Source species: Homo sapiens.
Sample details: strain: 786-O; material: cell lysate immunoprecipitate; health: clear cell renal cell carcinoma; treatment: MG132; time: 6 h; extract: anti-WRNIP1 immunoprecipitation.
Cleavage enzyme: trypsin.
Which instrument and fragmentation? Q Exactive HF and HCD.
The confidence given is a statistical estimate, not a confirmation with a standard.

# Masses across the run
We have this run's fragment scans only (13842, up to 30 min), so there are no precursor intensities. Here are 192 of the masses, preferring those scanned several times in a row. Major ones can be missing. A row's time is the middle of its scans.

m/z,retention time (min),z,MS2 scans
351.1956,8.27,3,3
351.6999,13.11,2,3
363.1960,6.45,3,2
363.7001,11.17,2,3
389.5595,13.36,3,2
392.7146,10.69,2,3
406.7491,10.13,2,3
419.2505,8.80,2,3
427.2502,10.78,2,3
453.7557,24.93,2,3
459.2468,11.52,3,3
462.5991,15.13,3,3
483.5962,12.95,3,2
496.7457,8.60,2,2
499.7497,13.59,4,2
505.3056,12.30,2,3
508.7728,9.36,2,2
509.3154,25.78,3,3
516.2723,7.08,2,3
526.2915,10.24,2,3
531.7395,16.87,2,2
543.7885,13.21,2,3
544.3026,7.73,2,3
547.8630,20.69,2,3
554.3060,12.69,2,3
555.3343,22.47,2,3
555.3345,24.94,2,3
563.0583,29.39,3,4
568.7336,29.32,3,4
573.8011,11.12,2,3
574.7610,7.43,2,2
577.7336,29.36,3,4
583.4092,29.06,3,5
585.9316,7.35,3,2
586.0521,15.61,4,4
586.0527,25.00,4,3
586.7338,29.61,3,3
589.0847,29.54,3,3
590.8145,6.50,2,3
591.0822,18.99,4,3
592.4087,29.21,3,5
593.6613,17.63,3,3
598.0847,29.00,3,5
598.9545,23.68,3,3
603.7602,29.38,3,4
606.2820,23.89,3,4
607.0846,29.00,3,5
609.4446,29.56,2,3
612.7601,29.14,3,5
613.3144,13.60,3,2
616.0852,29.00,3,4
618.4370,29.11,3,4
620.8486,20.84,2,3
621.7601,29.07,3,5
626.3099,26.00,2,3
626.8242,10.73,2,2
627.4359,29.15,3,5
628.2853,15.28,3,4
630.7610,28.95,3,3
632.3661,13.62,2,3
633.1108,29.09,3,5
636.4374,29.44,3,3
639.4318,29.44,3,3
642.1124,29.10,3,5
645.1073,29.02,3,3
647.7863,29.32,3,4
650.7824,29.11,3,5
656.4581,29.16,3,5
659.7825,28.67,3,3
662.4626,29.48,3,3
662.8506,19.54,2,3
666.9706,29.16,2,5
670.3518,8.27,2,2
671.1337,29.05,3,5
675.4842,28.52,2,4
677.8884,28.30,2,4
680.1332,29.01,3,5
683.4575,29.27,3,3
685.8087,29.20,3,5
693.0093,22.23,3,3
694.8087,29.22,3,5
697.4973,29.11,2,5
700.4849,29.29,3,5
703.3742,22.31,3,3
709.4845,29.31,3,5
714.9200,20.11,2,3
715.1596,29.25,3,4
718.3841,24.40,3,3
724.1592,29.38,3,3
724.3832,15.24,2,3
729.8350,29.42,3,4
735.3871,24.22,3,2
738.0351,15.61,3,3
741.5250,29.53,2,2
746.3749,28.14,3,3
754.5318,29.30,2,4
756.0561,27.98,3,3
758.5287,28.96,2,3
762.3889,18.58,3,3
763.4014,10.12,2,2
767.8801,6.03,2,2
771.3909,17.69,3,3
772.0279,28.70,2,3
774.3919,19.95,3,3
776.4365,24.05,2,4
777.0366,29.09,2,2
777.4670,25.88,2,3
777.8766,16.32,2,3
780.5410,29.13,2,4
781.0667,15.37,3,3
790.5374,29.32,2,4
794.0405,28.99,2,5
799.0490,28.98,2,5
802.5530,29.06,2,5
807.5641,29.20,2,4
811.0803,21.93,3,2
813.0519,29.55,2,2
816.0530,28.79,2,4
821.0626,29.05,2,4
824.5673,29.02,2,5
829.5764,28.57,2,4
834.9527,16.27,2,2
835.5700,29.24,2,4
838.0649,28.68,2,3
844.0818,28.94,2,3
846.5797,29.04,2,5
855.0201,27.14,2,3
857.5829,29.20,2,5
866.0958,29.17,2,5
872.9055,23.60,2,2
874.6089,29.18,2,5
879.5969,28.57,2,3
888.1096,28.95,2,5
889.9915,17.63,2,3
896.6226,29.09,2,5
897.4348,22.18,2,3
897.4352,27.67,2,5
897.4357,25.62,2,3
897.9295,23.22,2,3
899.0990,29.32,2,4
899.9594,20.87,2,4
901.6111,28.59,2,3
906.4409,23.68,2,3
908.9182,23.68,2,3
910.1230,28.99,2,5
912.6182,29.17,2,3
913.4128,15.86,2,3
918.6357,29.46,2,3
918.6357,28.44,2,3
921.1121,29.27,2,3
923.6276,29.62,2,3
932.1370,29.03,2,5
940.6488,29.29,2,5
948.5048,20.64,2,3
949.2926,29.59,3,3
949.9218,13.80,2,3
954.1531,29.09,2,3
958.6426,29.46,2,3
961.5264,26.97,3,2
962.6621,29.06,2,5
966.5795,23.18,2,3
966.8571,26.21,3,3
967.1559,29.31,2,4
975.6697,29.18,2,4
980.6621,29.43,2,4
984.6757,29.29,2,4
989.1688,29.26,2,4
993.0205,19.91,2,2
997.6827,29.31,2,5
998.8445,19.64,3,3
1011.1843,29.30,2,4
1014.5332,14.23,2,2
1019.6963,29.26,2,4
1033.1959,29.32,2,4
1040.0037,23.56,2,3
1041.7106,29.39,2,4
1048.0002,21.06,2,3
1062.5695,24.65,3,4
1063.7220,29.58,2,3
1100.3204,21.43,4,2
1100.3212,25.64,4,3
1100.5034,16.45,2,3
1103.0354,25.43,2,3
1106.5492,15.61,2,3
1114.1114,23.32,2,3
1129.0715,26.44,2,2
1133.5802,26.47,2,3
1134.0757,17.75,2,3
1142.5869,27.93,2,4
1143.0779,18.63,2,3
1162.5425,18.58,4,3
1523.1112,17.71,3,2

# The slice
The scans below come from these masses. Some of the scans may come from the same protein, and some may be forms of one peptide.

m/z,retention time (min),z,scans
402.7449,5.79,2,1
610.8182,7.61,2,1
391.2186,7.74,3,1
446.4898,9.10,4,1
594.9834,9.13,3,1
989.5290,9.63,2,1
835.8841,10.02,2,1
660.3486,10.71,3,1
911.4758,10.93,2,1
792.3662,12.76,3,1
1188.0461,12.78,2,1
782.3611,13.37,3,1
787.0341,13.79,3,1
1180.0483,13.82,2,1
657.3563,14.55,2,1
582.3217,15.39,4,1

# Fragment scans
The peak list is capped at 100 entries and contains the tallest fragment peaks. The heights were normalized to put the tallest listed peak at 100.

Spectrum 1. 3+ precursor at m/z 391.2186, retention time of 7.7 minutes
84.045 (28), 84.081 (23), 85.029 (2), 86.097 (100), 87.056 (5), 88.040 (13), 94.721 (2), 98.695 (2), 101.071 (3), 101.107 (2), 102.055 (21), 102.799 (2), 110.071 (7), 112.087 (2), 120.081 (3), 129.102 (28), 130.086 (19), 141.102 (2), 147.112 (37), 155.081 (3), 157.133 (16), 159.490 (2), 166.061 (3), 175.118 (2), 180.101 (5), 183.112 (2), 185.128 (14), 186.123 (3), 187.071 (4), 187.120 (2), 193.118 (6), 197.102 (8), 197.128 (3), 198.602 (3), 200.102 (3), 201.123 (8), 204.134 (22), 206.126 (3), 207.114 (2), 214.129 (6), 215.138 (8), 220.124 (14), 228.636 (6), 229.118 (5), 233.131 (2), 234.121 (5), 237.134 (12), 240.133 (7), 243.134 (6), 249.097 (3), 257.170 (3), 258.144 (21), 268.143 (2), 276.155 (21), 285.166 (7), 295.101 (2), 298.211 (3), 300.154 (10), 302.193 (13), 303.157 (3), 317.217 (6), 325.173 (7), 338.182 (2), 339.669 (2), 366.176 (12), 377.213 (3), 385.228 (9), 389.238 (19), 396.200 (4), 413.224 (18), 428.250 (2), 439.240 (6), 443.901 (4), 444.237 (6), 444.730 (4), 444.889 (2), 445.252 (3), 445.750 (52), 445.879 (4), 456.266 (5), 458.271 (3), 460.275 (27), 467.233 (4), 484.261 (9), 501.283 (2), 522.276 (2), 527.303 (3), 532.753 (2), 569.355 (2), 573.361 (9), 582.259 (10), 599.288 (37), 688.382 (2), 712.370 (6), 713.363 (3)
Rank 1: GRAQADLALEK
Posterior probability: 0.99
Peak assignments: immonium E-18 84.045, immonium K-17 84.081, immonium L/I 86.097, immonium D 88.040, immonium Q 101.071, immonium K 101.107, immonium E 102.055, immonium R-17 112.087, y1-18 129.102, y1-17 130.086, y1 147.112, internal LA-28 157.133, internal LA 185.128, internal AD 187.071, b2-17 197.102, b4-17^2 198.602, internal AQ 200.102, internal DL-28 201.123, b4^2 207.114, b2 214.129, internal LE-28 215.138, internal DL 229.118, b5-17^2 234.121, internal LE 243.134, a3 257.170, y2-18 258.144, y2 276.155, b3 285.166, internal LAL 298.211, internal ADL 300.154, a4 385.228, y3 389.238, b4-17 396.200, b4 413.224, a5 456.266, y4 460.275, b5-17 467.233, b5 484.261, y5 573.361, b6-17 582.259, b6 599.288, y6 688.382, b7 712.370

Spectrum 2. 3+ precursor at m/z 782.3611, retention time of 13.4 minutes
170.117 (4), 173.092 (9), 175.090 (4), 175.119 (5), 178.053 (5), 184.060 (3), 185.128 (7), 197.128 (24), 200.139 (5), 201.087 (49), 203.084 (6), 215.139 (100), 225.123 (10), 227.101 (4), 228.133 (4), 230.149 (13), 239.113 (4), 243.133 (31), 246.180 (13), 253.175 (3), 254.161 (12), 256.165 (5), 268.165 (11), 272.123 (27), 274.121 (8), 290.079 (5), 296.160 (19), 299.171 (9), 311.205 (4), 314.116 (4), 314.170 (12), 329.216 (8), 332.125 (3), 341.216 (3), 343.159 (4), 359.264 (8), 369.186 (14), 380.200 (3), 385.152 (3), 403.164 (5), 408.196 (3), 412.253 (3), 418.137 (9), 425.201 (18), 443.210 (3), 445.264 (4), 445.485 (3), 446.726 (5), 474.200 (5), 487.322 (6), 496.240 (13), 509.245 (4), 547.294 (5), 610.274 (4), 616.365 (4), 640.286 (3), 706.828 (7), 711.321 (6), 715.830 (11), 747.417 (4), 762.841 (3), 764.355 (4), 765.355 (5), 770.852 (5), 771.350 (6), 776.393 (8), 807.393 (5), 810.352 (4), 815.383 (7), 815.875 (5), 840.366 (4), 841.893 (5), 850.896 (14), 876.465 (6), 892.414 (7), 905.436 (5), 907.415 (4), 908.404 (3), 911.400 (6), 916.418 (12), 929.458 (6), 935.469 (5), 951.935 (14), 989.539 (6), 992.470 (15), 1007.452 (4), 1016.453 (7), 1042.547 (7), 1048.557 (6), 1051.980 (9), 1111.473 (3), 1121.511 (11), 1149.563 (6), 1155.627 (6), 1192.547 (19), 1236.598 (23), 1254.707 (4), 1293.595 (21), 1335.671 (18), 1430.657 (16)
Rank 1: ELAEAMAAQHTAESEC(cam)EQLVK
Posterior probability: 0.99
Peak assignments: internal TA 173.092, internal AM-28 175.090, internal LA 185.128, internal AE 201.087, internal AM 203.084, a2 215.139, b2-18 225.123, internal HT 239.113, b2 243.133, y2 246.180, internal AEA 272.123, internal AMA 274.121, internal EC(cam) 290.079, b3-18 296.160, internal EAM-18 314.116, b3 314.170, internal EAM 332.125, internal QLV 341.216, y3 359.264, internal AEAM 403.164, internal AAQH 408.196, internal C(cam)EQ 418.137, b4-18 425.201, b4 443.210, y4 487.322, b5-18 496.240, y5 616.365, y12-18^2 706.828, y12^2 715.830, y13-18^2 770.852, y13-17^2 771.350, y6 776.393, y14^2 815.383, y15-18^2 841.893, y15^2 850.896, y7 905.436, y16-18^2 907.415, y16^2 916.418, y17^2 951.935, y8 992.470, y18-18^2 1007.452, y18^2 1016.453, y19^2 1051.980, y9 1121.511, y10 1192.547, y11 1293.595, y12 1430.657

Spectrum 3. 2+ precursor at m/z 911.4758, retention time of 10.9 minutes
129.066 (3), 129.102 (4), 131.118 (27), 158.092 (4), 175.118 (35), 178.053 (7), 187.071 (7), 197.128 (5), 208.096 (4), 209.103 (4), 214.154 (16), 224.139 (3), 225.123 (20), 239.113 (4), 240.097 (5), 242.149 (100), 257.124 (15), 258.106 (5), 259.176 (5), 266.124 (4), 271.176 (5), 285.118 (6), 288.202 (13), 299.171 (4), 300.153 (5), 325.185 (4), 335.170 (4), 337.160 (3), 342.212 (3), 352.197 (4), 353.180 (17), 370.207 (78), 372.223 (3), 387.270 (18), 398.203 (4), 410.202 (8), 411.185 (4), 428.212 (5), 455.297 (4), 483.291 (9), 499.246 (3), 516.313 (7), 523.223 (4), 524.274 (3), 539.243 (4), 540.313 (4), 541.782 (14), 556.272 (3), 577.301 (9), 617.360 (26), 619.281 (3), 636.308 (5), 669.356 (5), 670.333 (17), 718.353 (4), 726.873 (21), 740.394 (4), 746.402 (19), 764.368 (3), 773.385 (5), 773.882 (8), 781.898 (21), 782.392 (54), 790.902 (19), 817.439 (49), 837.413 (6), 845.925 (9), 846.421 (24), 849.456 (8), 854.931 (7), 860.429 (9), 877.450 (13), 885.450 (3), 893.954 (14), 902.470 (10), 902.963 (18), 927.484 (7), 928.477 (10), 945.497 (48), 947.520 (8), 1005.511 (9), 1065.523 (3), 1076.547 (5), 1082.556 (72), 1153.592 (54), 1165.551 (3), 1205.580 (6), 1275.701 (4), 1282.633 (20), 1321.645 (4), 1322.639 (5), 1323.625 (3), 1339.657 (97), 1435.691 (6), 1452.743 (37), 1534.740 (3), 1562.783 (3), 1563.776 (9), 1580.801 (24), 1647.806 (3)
Rank 1: LQQLGEAHQAETEVLR
Posterior probability: 0.99
Peak assignments: y1-17 158.092, y1 175.118, internal GE 187.071, internal AH 209.103, a2 214.154, b2-18 224.139, b2-17 225.123, internal GEA-18 240.097, b2 242.149, internal QQ 257.124, internal GEA 258.106, internal HQ 266.124, y2-17 271.176, y2 288.202, internal QLG 299.171, internal LGE 300.153, internal AHQ 337.160, a3 342.212, b3-18 352.197, b3-17 353.180, b3 370.207, y3 387.270, internal QLGE 428.212, a4 455.297, b4 483.291, y4 516.313, b5 540.313, y9^2 541.782, y10^2 577.301, y5 617.360, b6 669.356, y12^2 670.333, y13^2 726.873, b7 740.394, y6 746.402, y14-18^2 781.898, y14-17^2 782.392, y14^2 790.902, y7 817.439, y15-18^2 845.925, y15-17^2 846.421, a8 849.456, y15^2 854.931, b8-17 860.429, b8 877.450, prec-18^2 902.470, prec-17^2 902.963, y8-18 927.484, y8-17 928.477, y8 945.497, b9 1005.511, y9-17 1065.523, b10 1076.547, y9 1082.556, y10 1153.592, b11 1205.580, y11 1282.633, y12-18 1321.645, y12-17 1322.639, y12 1339.657, y13 1452.743, b14 1534.740, y14-18 1562.783, y14-17 1563.776, y14 1580.801

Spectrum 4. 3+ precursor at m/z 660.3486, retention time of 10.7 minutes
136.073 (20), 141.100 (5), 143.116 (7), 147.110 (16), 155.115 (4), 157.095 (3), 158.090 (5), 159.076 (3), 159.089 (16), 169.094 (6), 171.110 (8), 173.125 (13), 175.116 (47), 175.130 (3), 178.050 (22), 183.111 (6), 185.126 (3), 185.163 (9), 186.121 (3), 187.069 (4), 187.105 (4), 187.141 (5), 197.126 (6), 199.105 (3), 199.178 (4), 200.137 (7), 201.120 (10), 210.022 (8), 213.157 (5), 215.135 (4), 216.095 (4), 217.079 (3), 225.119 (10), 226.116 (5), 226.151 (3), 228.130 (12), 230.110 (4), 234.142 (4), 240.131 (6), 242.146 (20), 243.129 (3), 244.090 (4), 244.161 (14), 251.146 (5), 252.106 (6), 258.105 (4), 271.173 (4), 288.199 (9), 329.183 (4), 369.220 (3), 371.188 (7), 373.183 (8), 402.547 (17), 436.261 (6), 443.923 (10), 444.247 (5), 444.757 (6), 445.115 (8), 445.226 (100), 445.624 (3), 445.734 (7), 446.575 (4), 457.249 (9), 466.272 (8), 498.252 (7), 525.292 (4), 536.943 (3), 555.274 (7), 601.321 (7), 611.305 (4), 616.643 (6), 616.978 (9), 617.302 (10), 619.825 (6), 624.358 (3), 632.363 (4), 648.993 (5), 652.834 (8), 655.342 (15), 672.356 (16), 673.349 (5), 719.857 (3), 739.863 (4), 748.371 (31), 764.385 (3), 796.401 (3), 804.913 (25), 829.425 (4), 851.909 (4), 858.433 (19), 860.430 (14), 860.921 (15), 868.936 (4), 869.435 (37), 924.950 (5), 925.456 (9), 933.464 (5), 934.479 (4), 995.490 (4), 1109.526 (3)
Compared with scan 3, this peptide measures about 157.09 Da heavier. The peaks in common include that scan's b2 and y1. Moved by the same mass, divided by the ion's charge: that scan's y14^2 to 869.435 (y15^2 here), y15^2 to 933.464 (y16^2 here).
Rank 1: LQQ(deam)LGEAHQAETEVLRR
Posterior probability: 0.90
Peak assignments: y1-17 158.090, y1 175.116, b2-17 225.119, b2 242.146, internal GEA 258.105, b3 371.188, y14^3 536.943, y10^2 619.825, y11^2 655.342, y12^2 719.857, y13-17^2 739.863, y13^2 748.371, y14-17^2 796.401, y14^2 804.913, y15-17^2 860.921, y15^2 869.435, y16-17^2 924.950, y16-17^2+i 925.456, y16^2 933.464

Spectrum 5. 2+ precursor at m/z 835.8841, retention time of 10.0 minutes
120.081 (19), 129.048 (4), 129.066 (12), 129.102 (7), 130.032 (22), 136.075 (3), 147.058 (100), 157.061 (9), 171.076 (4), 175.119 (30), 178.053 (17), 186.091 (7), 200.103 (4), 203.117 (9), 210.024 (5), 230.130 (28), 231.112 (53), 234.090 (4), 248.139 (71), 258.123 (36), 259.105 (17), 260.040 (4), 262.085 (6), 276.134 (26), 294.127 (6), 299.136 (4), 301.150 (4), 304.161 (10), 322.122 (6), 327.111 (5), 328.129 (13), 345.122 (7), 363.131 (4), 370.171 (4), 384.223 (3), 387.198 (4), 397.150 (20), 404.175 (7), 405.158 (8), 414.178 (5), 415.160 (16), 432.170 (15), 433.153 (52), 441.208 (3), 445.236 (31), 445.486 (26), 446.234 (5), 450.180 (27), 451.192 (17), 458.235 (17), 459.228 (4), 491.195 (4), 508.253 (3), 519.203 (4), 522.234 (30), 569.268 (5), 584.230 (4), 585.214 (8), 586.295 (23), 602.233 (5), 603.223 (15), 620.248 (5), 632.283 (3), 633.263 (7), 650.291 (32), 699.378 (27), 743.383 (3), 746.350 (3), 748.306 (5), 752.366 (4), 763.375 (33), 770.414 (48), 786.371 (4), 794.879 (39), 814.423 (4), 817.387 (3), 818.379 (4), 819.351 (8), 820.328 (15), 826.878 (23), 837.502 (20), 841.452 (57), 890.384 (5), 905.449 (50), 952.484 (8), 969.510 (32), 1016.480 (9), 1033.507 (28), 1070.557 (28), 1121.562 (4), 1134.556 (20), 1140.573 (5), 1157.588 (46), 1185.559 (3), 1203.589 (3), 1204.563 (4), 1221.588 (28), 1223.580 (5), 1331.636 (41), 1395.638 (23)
Rank 1: QFC(pam)STQAALQAM(ox)ER
Posterior probability: 0.90
Peak assignments: immonium F 120.081, y1 175.119, internal QA 200.103, internal C(pam)S-28 234.090, a2 248.139, b2-18 258.123, b2-17 259.105, internal C(pam)S 262.085, b2 276.134, internal FC(pam)-28 294.127, internal TQA 301.150, y2 304.161, internal FC(pam) 322.122, internal C(pam)ST-18 345.122, internal C(pam)ST 363.131, internal QAAL 384.223, y3-64 387.198, b3-18 432.170, b3-17 433.153, b3 450.180, y3 451.192, y4-64 458.235, internal C(pam)STQ 491.195, y9-18^2 508.253, b4-18 519.203, y4 522.234, y5-64 586.295, b5-18 620.248, y5-18 632.283, y5-17 633.263, y5 650.291, y6-64 699.378, y6-17 746.350, b6-18 748.306, y6 763.375, y7-64 770.414, y7-17 817.387, b7-18 819.351, b7-17 820.328, prec-18^2 826.878, y8-64 841.452, b8-18 890.384, y8 905.449, y9-64 969.510, y9-17 1016.480, y9 1033.507, y10-64 1070.557, y10 1134.556, y11-64 1157.588, y11-17 1204.563, y11 1221.588, y12-64 1331.636, y12 1395.638

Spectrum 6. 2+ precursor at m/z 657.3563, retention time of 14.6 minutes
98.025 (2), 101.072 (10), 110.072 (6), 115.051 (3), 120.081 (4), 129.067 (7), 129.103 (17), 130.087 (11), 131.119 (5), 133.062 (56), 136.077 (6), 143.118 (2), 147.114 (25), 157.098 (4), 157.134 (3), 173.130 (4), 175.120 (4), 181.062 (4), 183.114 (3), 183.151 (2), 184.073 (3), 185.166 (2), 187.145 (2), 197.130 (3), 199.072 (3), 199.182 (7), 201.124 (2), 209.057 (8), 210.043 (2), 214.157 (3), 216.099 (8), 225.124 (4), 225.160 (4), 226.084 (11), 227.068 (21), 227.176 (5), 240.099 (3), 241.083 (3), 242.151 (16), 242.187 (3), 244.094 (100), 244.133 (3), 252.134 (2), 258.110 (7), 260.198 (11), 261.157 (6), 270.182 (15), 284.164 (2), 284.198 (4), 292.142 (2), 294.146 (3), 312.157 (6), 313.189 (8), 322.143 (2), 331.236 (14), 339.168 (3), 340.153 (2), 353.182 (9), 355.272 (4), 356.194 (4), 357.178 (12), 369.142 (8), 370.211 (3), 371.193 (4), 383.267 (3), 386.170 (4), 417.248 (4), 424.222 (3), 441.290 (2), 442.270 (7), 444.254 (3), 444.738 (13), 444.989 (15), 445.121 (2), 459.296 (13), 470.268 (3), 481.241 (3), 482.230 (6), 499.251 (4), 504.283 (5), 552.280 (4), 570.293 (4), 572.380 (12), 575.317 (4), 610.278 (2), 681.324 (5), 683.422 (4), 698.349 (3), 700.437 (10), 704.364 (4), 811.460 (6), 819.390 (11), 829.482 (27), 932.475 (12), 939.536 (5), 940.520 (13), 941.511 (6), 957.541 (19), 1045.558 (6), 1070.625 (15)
Rank 1: DQLQEQLQALK
Posterior probability: 0.99
Peak assignments: immonium Q 101.072, y1-18 129.103, y1-17 130.087, y1 147.114, internal QL-28 214.157, a2 216.099, b2-18 226.084, b2-17 227.068, internal QE-18 240.099, internal QL 242.151, y2-18 242.187, b2 244.094, internal QE 258.110, y2 260.198, internal LQA 313.189, y3 331.236, b3-18 339.168, b3-17 340.153, internal LQE-18 353.182, b3 357.178, internal QLQ 370.211, internal LQE 371.193, internal QEQ 386.170, y4-17 442.270, y4 459.296, y8-18^2 470.268, internal QLQE 499.251, y5 572.380, y6 700.437, y7 829.482, y8-18 939.536, y8-17 940.520, y8 957.541, y9 1070.625

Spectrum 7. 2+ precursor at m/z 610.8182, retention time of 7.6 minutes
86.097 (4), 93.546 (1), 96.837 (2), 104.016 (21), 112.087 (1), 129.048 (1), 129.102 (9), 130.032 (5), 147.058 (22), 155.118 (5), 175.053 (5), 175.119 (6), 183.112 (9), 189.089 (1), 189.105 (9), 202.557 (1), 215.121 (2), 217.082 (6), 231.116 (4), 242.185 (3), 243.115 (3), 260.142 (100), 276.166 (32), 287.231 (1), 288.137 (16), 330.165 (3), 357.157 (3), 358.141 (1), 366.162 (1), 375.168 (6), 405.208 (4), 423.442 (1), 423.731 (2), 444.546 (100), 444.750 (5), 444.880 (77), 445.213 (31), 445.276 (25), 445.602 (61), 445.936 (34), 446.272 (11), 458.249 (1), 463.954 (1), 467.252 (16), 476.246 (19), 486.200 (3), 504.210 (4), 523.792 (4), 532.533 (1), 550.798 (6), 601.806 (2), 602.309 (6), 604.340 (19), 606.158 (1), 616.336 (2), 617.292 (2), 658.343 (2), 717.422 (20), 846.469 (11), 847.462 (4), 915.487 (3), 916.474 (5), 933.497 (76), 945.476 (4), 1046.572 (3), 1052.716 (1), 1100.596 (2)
Rank 1: C(pam)ISELKAETR
Posterior probability: 0.90
Peak assignments: immonium L/I 86.097, immonium R-17 112.087, a1 147.058, y1 175.119, internal SE 217.082, internal LK 242.185, a2 260.142, y2 276.166, b2 288.137, internal ISE 330.165, b3-18 357.157, b3 375.168, y3 405.208, y7^2 423.731, y8-18^2 458.249, y8^2 467.252, y4 476.246, b4-18 486.200, b4 504.210, y9^2 523.792, prec-18^2 601.806, prec-17^2 602.309, y5 604.340, b5 617.292, y6 717.422, y7 846.469, y8-18 915.487, y8-17 916.474, y8 933.497, b8 945.476, y9 1046.572

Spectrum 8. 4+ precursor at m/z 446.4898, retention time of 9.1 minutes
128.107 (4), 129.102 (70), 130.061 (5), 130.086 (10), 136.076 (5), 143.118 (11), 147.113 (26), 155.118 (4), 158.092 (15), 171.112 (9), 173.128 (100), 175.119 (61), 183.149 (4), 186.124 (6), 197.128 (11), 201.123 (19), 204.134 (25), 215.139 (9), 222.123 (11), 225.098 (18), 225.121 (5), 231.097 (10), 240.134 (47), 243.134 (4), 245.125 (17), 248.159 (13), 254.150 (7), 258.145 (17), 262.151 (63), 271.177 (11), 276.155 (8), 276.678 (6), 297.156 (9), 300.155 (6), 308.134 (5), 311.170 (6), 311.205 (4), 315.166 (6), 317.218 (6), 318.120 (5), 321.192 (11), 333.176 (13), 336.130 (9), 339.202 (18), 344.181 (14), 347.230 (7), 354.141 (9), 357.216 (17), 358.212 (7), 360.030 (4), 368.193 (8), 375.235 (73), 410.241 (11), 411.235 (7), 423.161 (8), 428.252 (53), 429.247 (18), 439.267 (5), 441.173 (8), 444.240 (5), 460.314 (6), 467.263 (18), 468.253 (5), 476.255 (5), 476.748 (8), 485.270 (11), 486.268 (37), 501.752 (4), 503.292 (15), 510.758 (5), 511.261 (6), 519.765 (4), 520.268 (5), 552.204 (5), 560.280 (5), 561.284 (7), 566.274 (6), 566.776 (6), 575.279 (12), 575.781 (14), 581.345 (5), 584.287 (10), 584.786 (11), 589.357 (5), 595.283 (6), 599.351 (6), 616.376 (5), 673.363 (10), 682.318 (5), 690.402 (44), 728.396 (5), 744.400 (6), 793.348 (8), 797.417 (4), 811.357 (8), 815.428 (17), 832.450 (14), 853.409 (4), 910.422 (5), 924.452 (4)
Rank 1: EKVAGIESHSELQISR
Posterior probability: 0.99
Peak assignments: internal VA-28 143.118, y1-17 158.092, internal VA 171.112, internal IS-28 173.128, y1 175.119, internal IS 201.123, internal IE-28 215.139, internal SH 225.098, internal IE-18 225.121, b2-18 240.134, internal IE 243.134, y2-17 245.125, b2 258.145, y2 262.151, internal GIE 300.155, internal ESH-18 336.130, b3-18 339.202, internal ESH 354.141, b3 357.216, y3-17 358.212, y3 375.235, b4-18 410.241, b4 428.252, internal ESHS 441.173, b5-18 467.263, b5-17 468.253, b9^2 476.255, y8-17^2 476.748, b5 485.270, y4-17 486.268, y4 503.292, b10-18^2 510.758, b10-18^2+i 511.261, b10^2 519.765, y9-17^2 520.268, b11-18^2 575.279, b11-17^2 575.781, b11^2 584.287, y10-17^2 584.786, y5-17 599.351, y5 616.376, y6-17 728.396, y7-17 815.428, y7 832.450

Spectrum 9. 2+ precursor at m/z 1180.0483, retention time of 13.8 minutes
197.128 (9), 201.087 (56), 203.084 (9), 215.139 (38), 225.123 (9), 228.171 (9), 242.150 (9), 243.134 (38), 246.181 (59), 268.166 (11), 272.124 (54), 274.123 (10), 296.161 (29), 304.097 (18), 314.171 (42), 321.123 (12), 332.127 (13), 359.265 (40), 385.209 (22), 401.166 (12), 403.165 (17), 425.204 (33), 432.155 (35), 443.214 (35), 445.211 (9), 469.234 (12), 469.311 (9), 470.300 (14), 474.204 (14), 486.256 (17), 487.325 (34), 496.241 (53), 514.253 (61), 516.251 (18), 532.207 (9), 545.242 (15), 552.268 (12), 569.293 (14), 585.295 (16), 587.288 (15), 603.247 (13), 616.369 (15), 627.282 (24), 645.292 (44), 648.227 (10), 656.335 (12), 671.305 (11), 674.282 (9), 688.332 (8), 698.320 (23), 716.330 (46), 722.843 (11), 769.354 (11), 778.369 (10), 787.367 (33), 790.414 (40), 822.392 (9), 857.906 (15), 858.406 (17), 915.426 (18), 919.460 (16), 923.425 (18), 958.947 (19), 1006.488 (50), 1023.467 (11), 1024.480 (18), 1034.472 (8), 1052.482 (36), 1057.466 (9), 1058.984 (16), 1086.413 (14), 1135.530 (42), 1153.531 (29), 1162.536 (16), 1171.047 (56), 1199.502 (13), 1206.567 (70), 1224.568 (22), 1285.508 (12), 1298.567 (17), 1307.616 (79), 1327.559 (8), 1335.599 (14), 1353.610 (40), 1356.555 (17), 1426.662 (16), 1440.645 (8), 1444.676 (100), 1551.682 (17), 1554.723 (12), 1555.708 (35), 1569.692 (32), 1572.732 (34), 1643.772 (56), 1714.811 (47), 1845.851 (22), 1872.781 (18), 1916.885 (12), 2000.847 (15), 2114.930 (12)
Compared with scan 2, the neutral mass is about 14.02 Da heavier. The peaks in common include that scan's b2, b3, b4, y2, y3, y4 and y5. Shifted by that mass: that scan's y6 to 790.414, y7 to 919.460, y8 to 1006.488, y9 to 1135.530, y10 to 1206.567.
Rank 1: ELAEAMAAQHTAESEC(pam)EQLVK
Posterior probability: 0.90
Peak assignments: internal AE 201.087, internal AM 203.084, a2 215.139, b2-18 225.123, y2-18 228.171, internal QL 242.150, b2 243.134, y2 246.181, internal AEA 272.124, internal AMA 274.123, b3-18 296.161, internal EC(pam) 304.097, b3 314.171, internal EAM 332.127, y3 359.265, internal LAEA 385.209, internal AEAM 403.165, b4-18 425.204, internal C(pam)EQ 432.155, b4 443.214, y4-18 469.311, y4-17 470.300, a5 486.256, y4 487.325, b5-18 496.241, b5 514.253, internal C(pam)EQL 545.242, y5 616.369, b6-18 627.282, b6 645.292, a7 688.332, b7-18 698.320, b7 716.330, y12^2 722.843, b8-18 769.354, b8 787.367, y6 790.414, y14^2 822.392, y15^2 857.906, y15^2+i 858.406, b9 915.426, y7 919.460, y16^2 923.425, y17^2 958.947, y8 1006.488, y18^2 1023.467, b10-18 1034.472, b10 1052.482, b19^2 1057.466, y19^2 1058.984, y9 1135.530, b11 1153.531, prec-18^2 1171.047, y10 1206.567, b12 1224.568, y11 1307.616, b13-18 1335.599, b13 1353.610, y12-18 1426.662, b14 1440.645, y12 1444.676, b15-18 1551.682, y13-18 1554.723, y13-17 1555.708, b15 1569.692, y13 1572.732, y14 1643.772, y15 1714.811, y16 1845.851, b17 1872.781, y17 1916.885, b18 2000.847

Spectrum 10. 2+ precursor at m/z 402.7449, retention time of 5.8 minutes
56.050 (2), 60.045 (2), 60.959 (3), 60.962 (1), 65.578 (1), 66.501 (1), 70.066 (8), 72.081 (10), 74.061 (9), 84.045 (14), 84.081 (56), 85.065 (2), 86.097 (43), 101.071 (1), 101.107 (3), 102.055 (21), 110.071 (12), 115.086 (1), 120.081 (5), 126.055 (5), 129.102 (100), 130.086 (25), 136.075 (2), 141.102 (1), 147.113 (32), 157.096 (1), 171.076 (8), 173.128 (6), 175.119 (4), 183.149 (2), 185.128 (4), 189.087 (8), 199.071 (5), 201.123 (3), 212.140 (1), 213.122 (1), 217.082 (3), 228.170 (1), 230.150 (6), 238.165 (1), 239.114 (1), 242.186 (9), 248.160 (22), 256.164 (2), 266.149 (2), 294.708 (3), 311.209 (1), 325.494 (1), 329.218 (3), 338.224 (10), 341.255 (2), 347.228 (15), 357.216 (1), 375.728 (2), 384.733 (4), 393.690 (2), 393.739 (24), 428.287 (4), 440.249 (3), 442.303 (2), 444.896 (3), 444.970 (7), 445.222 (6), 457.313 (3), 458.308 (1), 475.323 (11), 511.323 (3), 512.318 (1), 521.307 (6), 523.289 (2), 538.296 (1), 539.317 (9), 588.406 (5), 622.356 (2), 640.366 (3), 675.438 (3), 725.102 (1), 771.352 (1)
Rank 1: ESLKVTK
Posterior probability: 0.99
Peak assignments: immonium S 60.045, immonium V 72.081, immonium T 74.061, immonium E-18 84.045, immonium K-17 84.081, immonium L/I 86.097, immonium K 101.107, a1 102.055, y1-18 129.102, y1-17 130.086, y1 147.113, internal SL-28 173.128, a2 189.087, b2-18 199.071, internal SL 201.123, b2 217.082, internal KV 228.170, y2-18 230.150, y4^2 238.165, internal LK 242.186, y2 248.160, y5^2 294.708, y3-18 329.218, y6^2 338.224, internal LKV 341.255, y3 347.228, prec-18^2 393.739, internal SLKV 428.287, b4-18 440.249, internal LKVT 442.303, y4-18 457.313, y4 475.323, b5-18 539.317, y5 588.406, b6-18 640.366, y6 675.438

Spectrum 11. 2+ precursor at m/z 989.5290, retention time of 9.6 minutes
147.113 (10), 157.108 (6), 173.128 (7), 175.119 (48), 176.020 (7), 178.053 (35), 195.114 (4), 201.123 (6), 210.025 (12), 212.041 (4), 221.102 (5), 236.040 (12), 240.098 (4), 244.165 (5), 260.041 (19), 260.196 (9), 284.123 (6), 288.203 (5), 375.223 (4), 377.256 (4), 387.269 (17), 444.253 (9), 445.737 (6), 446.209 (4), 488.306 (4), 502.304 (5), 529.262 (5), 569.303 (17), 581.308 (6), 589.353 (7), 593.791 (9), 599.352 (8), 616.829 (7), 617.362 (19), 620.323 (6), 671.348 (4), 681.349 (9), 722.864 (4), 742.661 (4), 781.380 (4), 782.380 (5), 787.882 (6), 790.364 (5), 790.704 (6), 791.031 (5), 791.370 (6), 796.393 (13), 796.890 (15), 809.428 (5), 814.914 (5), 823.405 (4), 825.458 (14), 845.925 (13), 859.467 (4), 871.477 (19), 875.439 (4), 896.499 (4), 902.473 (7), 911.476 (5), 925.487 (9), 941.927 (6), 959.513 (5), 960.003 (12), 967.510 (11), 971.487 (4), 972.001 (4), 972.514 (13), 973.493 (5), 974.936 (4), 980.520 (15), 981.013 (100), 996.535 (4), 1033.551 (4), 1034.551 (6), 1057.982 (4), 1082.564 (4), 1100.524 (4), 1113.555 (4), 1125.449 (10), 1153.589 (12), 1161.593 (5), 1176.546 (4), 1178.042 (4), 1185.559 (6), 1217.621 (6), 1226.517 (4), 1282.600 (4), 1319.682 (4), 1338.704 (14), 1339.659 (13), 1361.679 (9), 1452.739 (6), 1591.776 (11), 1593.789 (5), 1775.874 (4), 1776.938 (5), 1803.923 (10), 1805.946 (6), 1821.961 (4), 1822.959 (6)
Compared with scan 3, this peptide measures about 156.11 Da heavier. Recurring here: that scan's y1, y2, y3, y5, y9, y10, y12 and y13. Moved by the same mass: that scan's b6 to 825.458 (b7 here), b7 to 896.499 (b8 here), b8 to 1033.551 (b9 here), b9 to 1161.593 (b10 here), b11 to 1361.679 (b12 here).
Rank 1: RLQQLGEAHQAETEVLR
Posterior probability: 0.99
Peak assignments: y1-18 157.108, y1 175.119, y2 288.203, y3 387.269, b10^2 581.308, y5-18 599.352, b11^2 616.829, y5 617.362, b12^2 681.349, b13-18^2 722.864, y14-17^2 782.380, b14-17^2 787.882, b14^2 796.393, b14^2+i 796.890, b7 825.458, b15^2 845.925, b8 896.499, b16^2 902.473, y16^2 911.476, prec-18^2 980.520, prec-17^2 981.013, b9 1033.551, y9 1082.564, y10 1153.589, b10 1161.593, y12 1339.659, b12 1361.679, y13 1452.739, b14 1591.776, b16 1803.923, y16 1821.961, y16+i 1822.959

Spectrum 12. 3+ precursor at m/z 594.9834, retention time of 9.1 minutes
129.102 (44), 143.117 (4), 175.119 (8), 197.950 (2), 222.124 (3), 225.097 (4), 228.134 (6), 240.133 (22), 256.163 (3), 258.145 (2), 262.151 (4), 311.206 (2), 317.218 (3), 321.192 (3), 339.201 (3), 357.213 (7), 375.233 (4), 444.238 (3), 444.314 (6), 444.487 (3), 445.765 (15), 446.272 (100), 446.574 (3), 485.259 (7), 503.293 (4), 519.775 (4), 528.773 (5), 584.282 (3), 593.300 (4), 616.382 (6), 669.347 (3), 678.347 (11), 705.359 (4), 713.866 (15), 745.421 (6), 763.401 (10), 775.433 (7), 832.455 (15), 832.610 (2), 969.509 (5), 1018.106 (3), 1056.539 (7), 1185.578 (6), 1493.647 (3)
The same neutral mass as scan 8, at another charge and at about the same time. The peaks in common include that scan's b3, b11^2, y1, y2, y3, y4, y5 and y7.
Rank 1: EKVAGIESHSELQISR
Posterior probability: 0.99
Peak assignments: y1 175.119, internal SH 225.097, internal VAG 228.134, b2-18 240.133, b2 258.145, y2 262.151, b3-18 339.201, b3 357.213, y3 375.233, y8^2 485.259, y4 503.293, y9^2 528.773, b11^2 584.282, y10^2 593.300, y5 616.382, y12-18^2 669.347, y12^2 678.347, y13-17^2 705.359, y13^2 713.866, y6 745.421, y14^2 763.401, y7 832.455, y8 969.509, y9 1056.539, y10 1185.578

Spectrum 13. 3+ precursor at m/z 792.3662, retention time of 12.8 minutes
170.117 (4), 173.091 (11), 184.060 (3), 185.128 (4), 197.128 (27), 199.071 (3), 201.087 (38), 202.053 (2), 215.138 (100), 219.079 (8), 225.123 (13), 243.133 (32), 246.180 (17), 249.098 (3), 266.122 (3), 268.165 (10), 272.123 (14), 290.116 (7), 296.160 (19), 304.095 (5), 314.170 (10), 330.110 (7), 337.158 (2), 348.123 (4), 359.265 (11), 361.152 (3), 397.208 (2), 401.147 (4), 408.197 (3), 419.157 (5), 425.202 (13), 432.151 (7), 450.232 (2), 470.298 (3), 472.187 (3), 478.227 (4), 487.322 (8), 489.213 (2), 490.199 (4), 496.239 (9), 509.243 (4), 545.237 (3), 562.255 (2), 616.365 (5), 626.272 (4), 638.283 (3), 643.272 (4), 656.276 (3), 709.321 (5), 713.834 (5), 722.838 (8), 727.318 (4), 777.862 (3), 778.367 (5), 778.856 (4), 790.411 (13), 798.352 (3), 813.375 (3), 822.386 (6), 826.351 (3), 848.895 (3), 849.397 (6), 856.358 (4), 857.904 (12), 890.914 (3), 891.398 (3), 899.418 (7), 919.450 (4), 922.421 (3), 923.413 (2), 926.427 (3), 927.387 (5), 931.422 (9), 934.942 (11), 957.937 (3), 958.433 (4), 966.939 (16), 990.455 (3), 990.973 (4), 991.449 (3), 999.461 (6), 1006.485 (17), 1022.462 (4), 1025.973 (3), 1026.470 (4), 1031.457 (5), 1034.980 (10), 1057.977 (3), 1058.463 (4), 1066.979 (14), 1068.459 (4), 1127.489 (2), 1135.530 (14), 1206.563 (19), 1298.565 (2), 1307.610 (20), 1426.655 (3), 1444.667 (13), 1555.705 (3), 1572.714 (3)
Relative to scan 9, the neutral mass is about 15.99 Da heavier. Shared peaks include that scan's y9, y10, y11, y12, y12^2, y13, y14^2 and y15^2. Moved by the same mass, divided by the ion's charge: scan 9's b9 to 931.422, y17^2 to 966.939, y18^2 to 1031.457, y19^2 to 1066.979.
Rank 1: ELAEAM(ox)AAQHTAESEC(pam)EQLVK
Posterior probability: 0.90
Peak assignments: internal TA 173.091, internal LA 185.128, internal AE 201.087, a2 215.138, internal AM(ox) 219.079, b2-18 225.123, b2 243.133, y2 246.180, internal QH 266.122, internal AEA 272.123, internal AM(ox)A 290.116, b3-18 296.160, internal EC(pam) 304.095, b3 314.170, internal EAM(ox)-18 330.110, internal AQH 337.158, internal EAM(ox) 348.123, y3 359.265, internal AM(ox)AA 361.152, internal AAQH 408.197, internal AEAM(ox) 419.157, b4-18 425.202, internal C(pam)EQ 432.151, y4-17 470.298, y4 487.322, b5-18 496.239, internal C(pam)EQL 545.237, y5 616.365, b6-18 643.272, y12-18^2 713.834, y12^2 722.838, y13-18^2 777.862, y13-18^2+i 778.367, y6 790.411, y14-18^2 813.375, y14^2 822.386, y15-18^2 848.895, y15-17^2 849.397, y15^2 857.904, y7 919.450, y16-18^2 922.421, b9 931.422, y17-64^2 934.942, y17-18^2 957.937, y17-17^2 958.433, y17^2 966.939, y18-64^2 999.461, y8 1006.485, y18-18^2 1022.462, y18^2 1031.457, y19-64^2 1034.980, y19-18^2 1057.977, y19-17^2 1058.463, y19^2 1066.979, y9 1135.530, y10 1206.563, y11 1307.610, y12-18 1426.655, y12 1444.667, y13-17 1555.705, y13 1572.714

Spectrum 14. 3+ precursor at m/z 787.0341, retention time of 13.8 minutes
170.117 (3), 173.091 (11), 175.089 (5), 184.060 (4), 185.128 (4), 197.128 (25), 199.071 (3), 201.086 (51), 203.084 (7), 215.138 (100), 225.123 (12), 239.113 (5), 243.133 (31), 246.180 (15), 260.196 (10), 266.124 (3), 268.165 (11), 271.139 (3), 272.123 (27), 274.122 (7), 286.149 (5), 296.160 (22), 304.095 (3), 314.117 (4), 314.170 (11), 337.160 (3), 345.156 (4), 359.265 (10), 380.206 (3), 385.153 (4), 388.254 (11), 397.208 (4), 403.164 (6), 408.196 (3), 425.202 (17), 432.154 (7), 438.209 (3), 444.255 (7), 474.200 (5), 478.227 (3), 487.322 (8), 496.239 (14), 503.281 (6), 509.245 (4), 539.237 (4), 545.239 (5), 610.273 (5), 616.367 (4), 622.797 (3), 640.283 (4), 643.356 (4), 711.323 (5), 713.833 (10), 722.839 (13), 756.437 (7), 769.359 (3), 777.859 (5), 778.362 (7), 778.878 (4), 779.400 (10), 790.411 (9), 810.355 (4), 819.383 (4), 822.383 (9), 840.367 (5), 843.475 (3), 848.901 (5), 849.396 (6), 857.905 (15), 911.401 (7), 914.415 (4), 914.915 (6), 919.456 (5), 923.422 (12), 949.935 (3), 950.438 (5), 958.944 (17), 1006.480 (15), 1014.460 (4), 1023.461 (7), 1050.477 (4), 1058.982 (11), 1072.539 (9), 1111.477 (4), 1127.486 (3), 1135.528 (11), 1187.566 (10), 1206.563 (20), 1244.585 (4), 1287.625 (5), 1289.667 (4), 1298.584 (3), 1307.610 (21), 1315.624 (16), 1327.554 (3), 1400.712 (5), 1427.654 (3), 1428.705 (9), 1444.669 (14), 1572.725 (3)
The same neutral mass as scan 9, at another charge and at about the same time. Shared peaks include that scan's y12^2, y13, y14^2, y15^2, y16^2, y17^2, y18^2 and y19^2.
Rank 1: ELAEAMAAQHTAESEC(pam)EQLVK
Posterior probability: 0.90
Peak assignments: internal TA 173.091, internal AM-28 175.089, internal LA 185.128, internal AE 201.086, internal AM 203.084, a2 215.138, b2-18 225.123, internal HT 239.113, b2 243.133, y2 246.180, internal QH 266.124, internal AAQ 271.139, internal AEA 272.123, internal AMA 274.122, b3-18 296.160, internal EC(pam) 304.095, b3 314.170, internal AQH 337.160, internal AMAA 345.156, y3 359.265, internal AEAM 403.164, internal AAQH 408.196, b4-18 425.202, internal C(pam)EQ 432.154, internal AQHT 438.209, y4 487.322, b5-18 496.239, internal C(pam)EQL 545.239, y5 616.367, y12-18^2 713.833, y12^2 722.839, b8-18 769.359, y13-18^2 777.859, y13-18^2+i 778.362, y6 790.411, y14^2 822.383, y15-18^2 848.901, y15-17^2 849.396, y15^2 857.905, y16-18^2 914.415, y16-17^2 914.915, y7 919.456, y16^2 923.422, y17-18^2 949.935, y17-17^2 950.438, y17^2 958.944, y8 1006.480, y18-18^2 1014.460, y18^2 1023.461, y19-17^2 1050.477, y19^2 1058.982, y9 1135.528, y10 1206.563, y11 1307.610, y12-17 1427.654, y12 1444.669, y13 1572.725

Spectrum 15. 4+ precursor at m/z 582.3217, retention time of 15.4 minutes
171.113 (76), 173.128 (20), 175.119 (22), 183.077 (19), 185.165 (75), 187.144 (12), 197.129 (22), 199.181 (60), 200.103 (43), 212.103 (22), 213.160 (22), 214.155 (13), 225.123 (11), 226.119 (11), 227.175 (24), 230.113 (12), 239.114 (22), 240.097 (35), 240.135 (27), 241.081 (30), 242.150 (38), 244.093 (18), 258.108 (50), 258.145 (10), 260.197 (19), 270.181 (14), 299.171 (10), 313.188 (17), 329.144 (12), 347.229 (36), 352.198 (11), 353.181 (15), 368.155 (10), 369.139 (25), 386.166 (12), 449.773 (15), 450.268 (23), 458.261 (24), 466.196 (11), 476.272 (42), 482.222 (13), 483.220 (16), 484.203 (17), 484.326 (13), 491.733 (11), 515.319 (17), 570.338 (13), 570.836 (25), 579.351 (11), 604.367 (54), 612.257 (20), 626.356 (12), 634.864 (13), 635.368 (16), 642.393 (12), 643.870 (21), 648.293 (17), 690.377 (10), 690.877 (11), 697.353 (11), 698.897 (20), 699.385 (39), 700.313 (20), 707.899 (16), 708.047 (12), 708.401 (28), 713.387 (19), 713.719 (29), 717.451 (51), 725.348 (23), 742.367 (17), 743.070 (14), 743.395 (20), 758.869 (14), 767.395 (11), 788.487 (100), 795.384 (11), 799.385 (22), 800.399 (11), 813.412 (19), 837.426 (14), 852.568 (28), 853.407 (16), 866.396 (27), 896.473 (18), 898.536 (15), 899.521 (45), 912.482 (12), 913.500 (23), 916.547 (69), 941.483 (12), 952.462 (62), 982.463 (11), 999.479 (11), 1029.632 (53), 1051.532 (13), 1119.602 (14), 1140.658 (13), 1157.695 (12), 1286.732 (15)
Rank 1: VAQEKDQLQEQLQALKESLK
Posterior probability: 0.99
Peak assignments: b2 171.113, internal AQ 200.103, internal QL-28 214.155, internal QE-28 230.113, internal QE-18 240.097, internal EK-18 240.135, internal QL 242.150, internal DQ 244.093, internal QE 258.108, internal EK 258.145, y2 260.197, b3 299.171, internal LQA 313.188, internal AQE 329.144, y3 347.229, internal QEQ-18 368.155, internal QEQ 386.166, y8-18^2 449.773, y8-17^2 450.268, y4-18 458.261, y4 476.272, y9^2 515.319, y10-18^2 570.338, y10-17^2 570.836, y10^2 579.351, y5 604.367, y11-18^2 634.864, y11-18^2+i 635.368, y11^2 643.870, b12-17^2 697.353, y12-18^2 698.897, y12-17^2 699.385, y12^2 707.899, y6 717.451, y19^3 743.070, y7 788.487, y8-18 898.536, y8-17 899.521, b8 912.482, y8 916.547, y9 1029.632, y10-17 1140.658, y10 1157.695, y11 1286.732

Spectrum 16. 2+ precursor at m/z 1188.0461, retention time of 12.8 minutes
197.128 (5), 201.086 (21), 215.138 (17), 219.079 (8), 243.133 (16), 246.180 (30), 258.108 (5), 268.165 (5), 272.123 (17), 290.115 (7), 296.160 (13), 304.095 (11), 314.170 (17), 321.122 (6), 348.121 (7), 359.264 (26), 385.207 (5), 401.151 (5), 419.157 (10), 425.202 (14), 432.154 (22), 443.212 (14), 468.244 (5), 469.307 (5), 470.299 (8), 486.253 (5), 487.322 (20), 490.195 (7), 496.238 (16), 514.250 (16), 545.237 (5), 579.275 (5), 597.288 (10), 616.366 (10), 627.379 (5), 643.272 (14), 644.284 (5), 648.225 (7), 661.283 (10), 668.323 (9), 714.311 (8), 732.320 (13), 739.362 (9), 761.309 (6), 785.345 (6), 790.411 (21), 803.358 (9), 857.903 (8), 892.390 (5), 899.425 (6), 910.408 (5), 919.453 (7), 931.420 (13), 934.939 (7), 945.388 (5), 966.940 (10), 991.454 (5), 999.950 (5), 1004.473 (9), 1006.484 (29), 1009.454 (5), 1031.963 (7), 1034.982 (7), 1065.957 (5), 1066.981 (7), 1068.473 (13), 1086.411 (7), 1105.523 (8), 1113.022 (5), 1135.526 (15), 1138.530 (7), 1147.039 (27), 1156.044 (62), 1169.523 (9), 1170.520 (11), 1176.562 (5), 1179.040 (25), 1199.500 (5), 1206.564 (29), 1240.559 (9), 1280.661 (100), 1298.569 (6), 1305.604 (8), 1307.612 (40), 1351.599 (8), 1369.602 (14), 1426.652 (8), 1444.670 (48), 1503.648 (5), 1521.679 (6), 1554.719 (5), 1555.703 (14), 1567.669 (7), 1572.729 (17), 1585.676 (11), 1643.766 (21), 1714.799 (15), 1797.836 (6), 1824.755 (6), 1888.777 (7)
Same neutral mass as scan 13, at another charge and at about the same time. Shared peaks include that scan's y9, y10, y11, y12, y13, y15^2, y17^2 and y19^2.
Rank 1: ELAEAM(ox)AAQHTAESEC(pam)EQLVK
Posterior probability: 0.90
Peak assignments: internal AE 201.086, a2 215.138, internal AM(ox) 219.079, b2 243.133, y2 246.180, internal EQ 258.108, internal AEA 272.123, internal AM(ox)A 290.115, b3-18 296.160, internal EC(pam) 304.095, b3 314.170, internal EAM(ox) 348.121, y3 359.264, internal LAEA 385.207, internal AEAM(ox) 419.157, b4-18 425.202, internal C(pam)EQ 432.154, b4 443.212, y4-17 470.299, a5 486.253, y4 487.322, b5-18 496.238, b5 514.250, internal C(pam)EQL 545.237, b6-64 597.288, y5 616.366, b6-18 643.272, b6 661.283, b7-64 668.323, b7-18 714.311, b7 732.320, b8-64 739.362, b8-18 785.345, y6 790.411, b8 803.358, y15^2 857.903, y7 919.453, b9 931.420, y17-64^2 934.939, y17^2 966.940, b10-64 1004.473, y8 1006.484, y19-64^2 1034.982, y19^2 1066.981, b10 1068.473, b11-64 1105.523, y9 1135.526, prec-64^2 1156.044, b11 1169.523, b11+i 1170.520, b12-64 1176.562, prec-18^2 1179.040, y10 1206.564, b12 1240.559, b13-64 1305.604, y11 1307.612, b13-18 1351.599, b13 1369.602, y12-18 1426.652, y12 1444.670, b15-64 1521.679, y13-18 1554.719, y13-17 1555.703, b15-18 1567.669, y13 1572.729, b15 1585.676, y14 1643.766, y15 1714.799, y16-64 1797.836, b17-64 1824.755, b17 1888.777

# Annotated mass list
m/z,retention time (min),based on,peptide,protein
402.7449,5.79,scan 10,ESLKVTK,NUMA1
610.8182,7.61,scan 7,C(pam)ISELKAETR,NUMA1
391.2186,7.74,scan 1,GRAQADLALEK,NUMA1
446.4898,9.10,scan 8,EKVAGIESHSELQISR,NUMA1
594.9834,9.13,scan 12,EKVAGIESHSELQISR,NUMA1
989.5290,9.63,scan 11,RLQQLGEAHQAETEVLR,NUMA1
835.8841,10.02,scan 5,QFC(pam)STQAALQAM(ox)ER,NUMA1
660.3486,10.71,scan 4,LQQ(deam)LGEAHQAETEVLRR,NUMA1
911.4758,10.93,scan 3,LQQLGEAHQAETEVLR,NUMA1
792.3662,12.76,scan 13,ELAEAM(ox)AAQHTAESEC(pam)EQLVK,NUMA1
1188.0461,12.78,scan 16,ELAEAM(ox)AAQHTAESEC(pam)EQLVK,NUMA1
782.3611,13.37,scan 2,ELAEAMAAQHTAESEC(cam)EQLVK,NUMA1
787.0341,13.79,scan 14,ELAEAMAAQHTAESEC(pam)EQLVK,NUMA1
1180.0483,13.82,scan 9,ELAEAMAAQHTAESEC(pam)EQLVK,NUMA1
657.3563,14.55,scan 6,DQLQEQLQALK,NUMA1
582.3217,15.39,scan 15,VAQEKDQLQEQLQALKESLK,NUMA1

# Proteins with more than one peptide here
- Scans 1, 2, 3, 4, 5, 6, 7, 8, 9, 10, 11, 12, 13, 14, 15 and 16: 11 peptides of Nuclear mitotic apparatus protein 1 (NUMA1, Q14980). These scans cover residues 693-715, 735-744, 770-808, 854-869, 959-972 and 1014-1024 of its 2115 residues.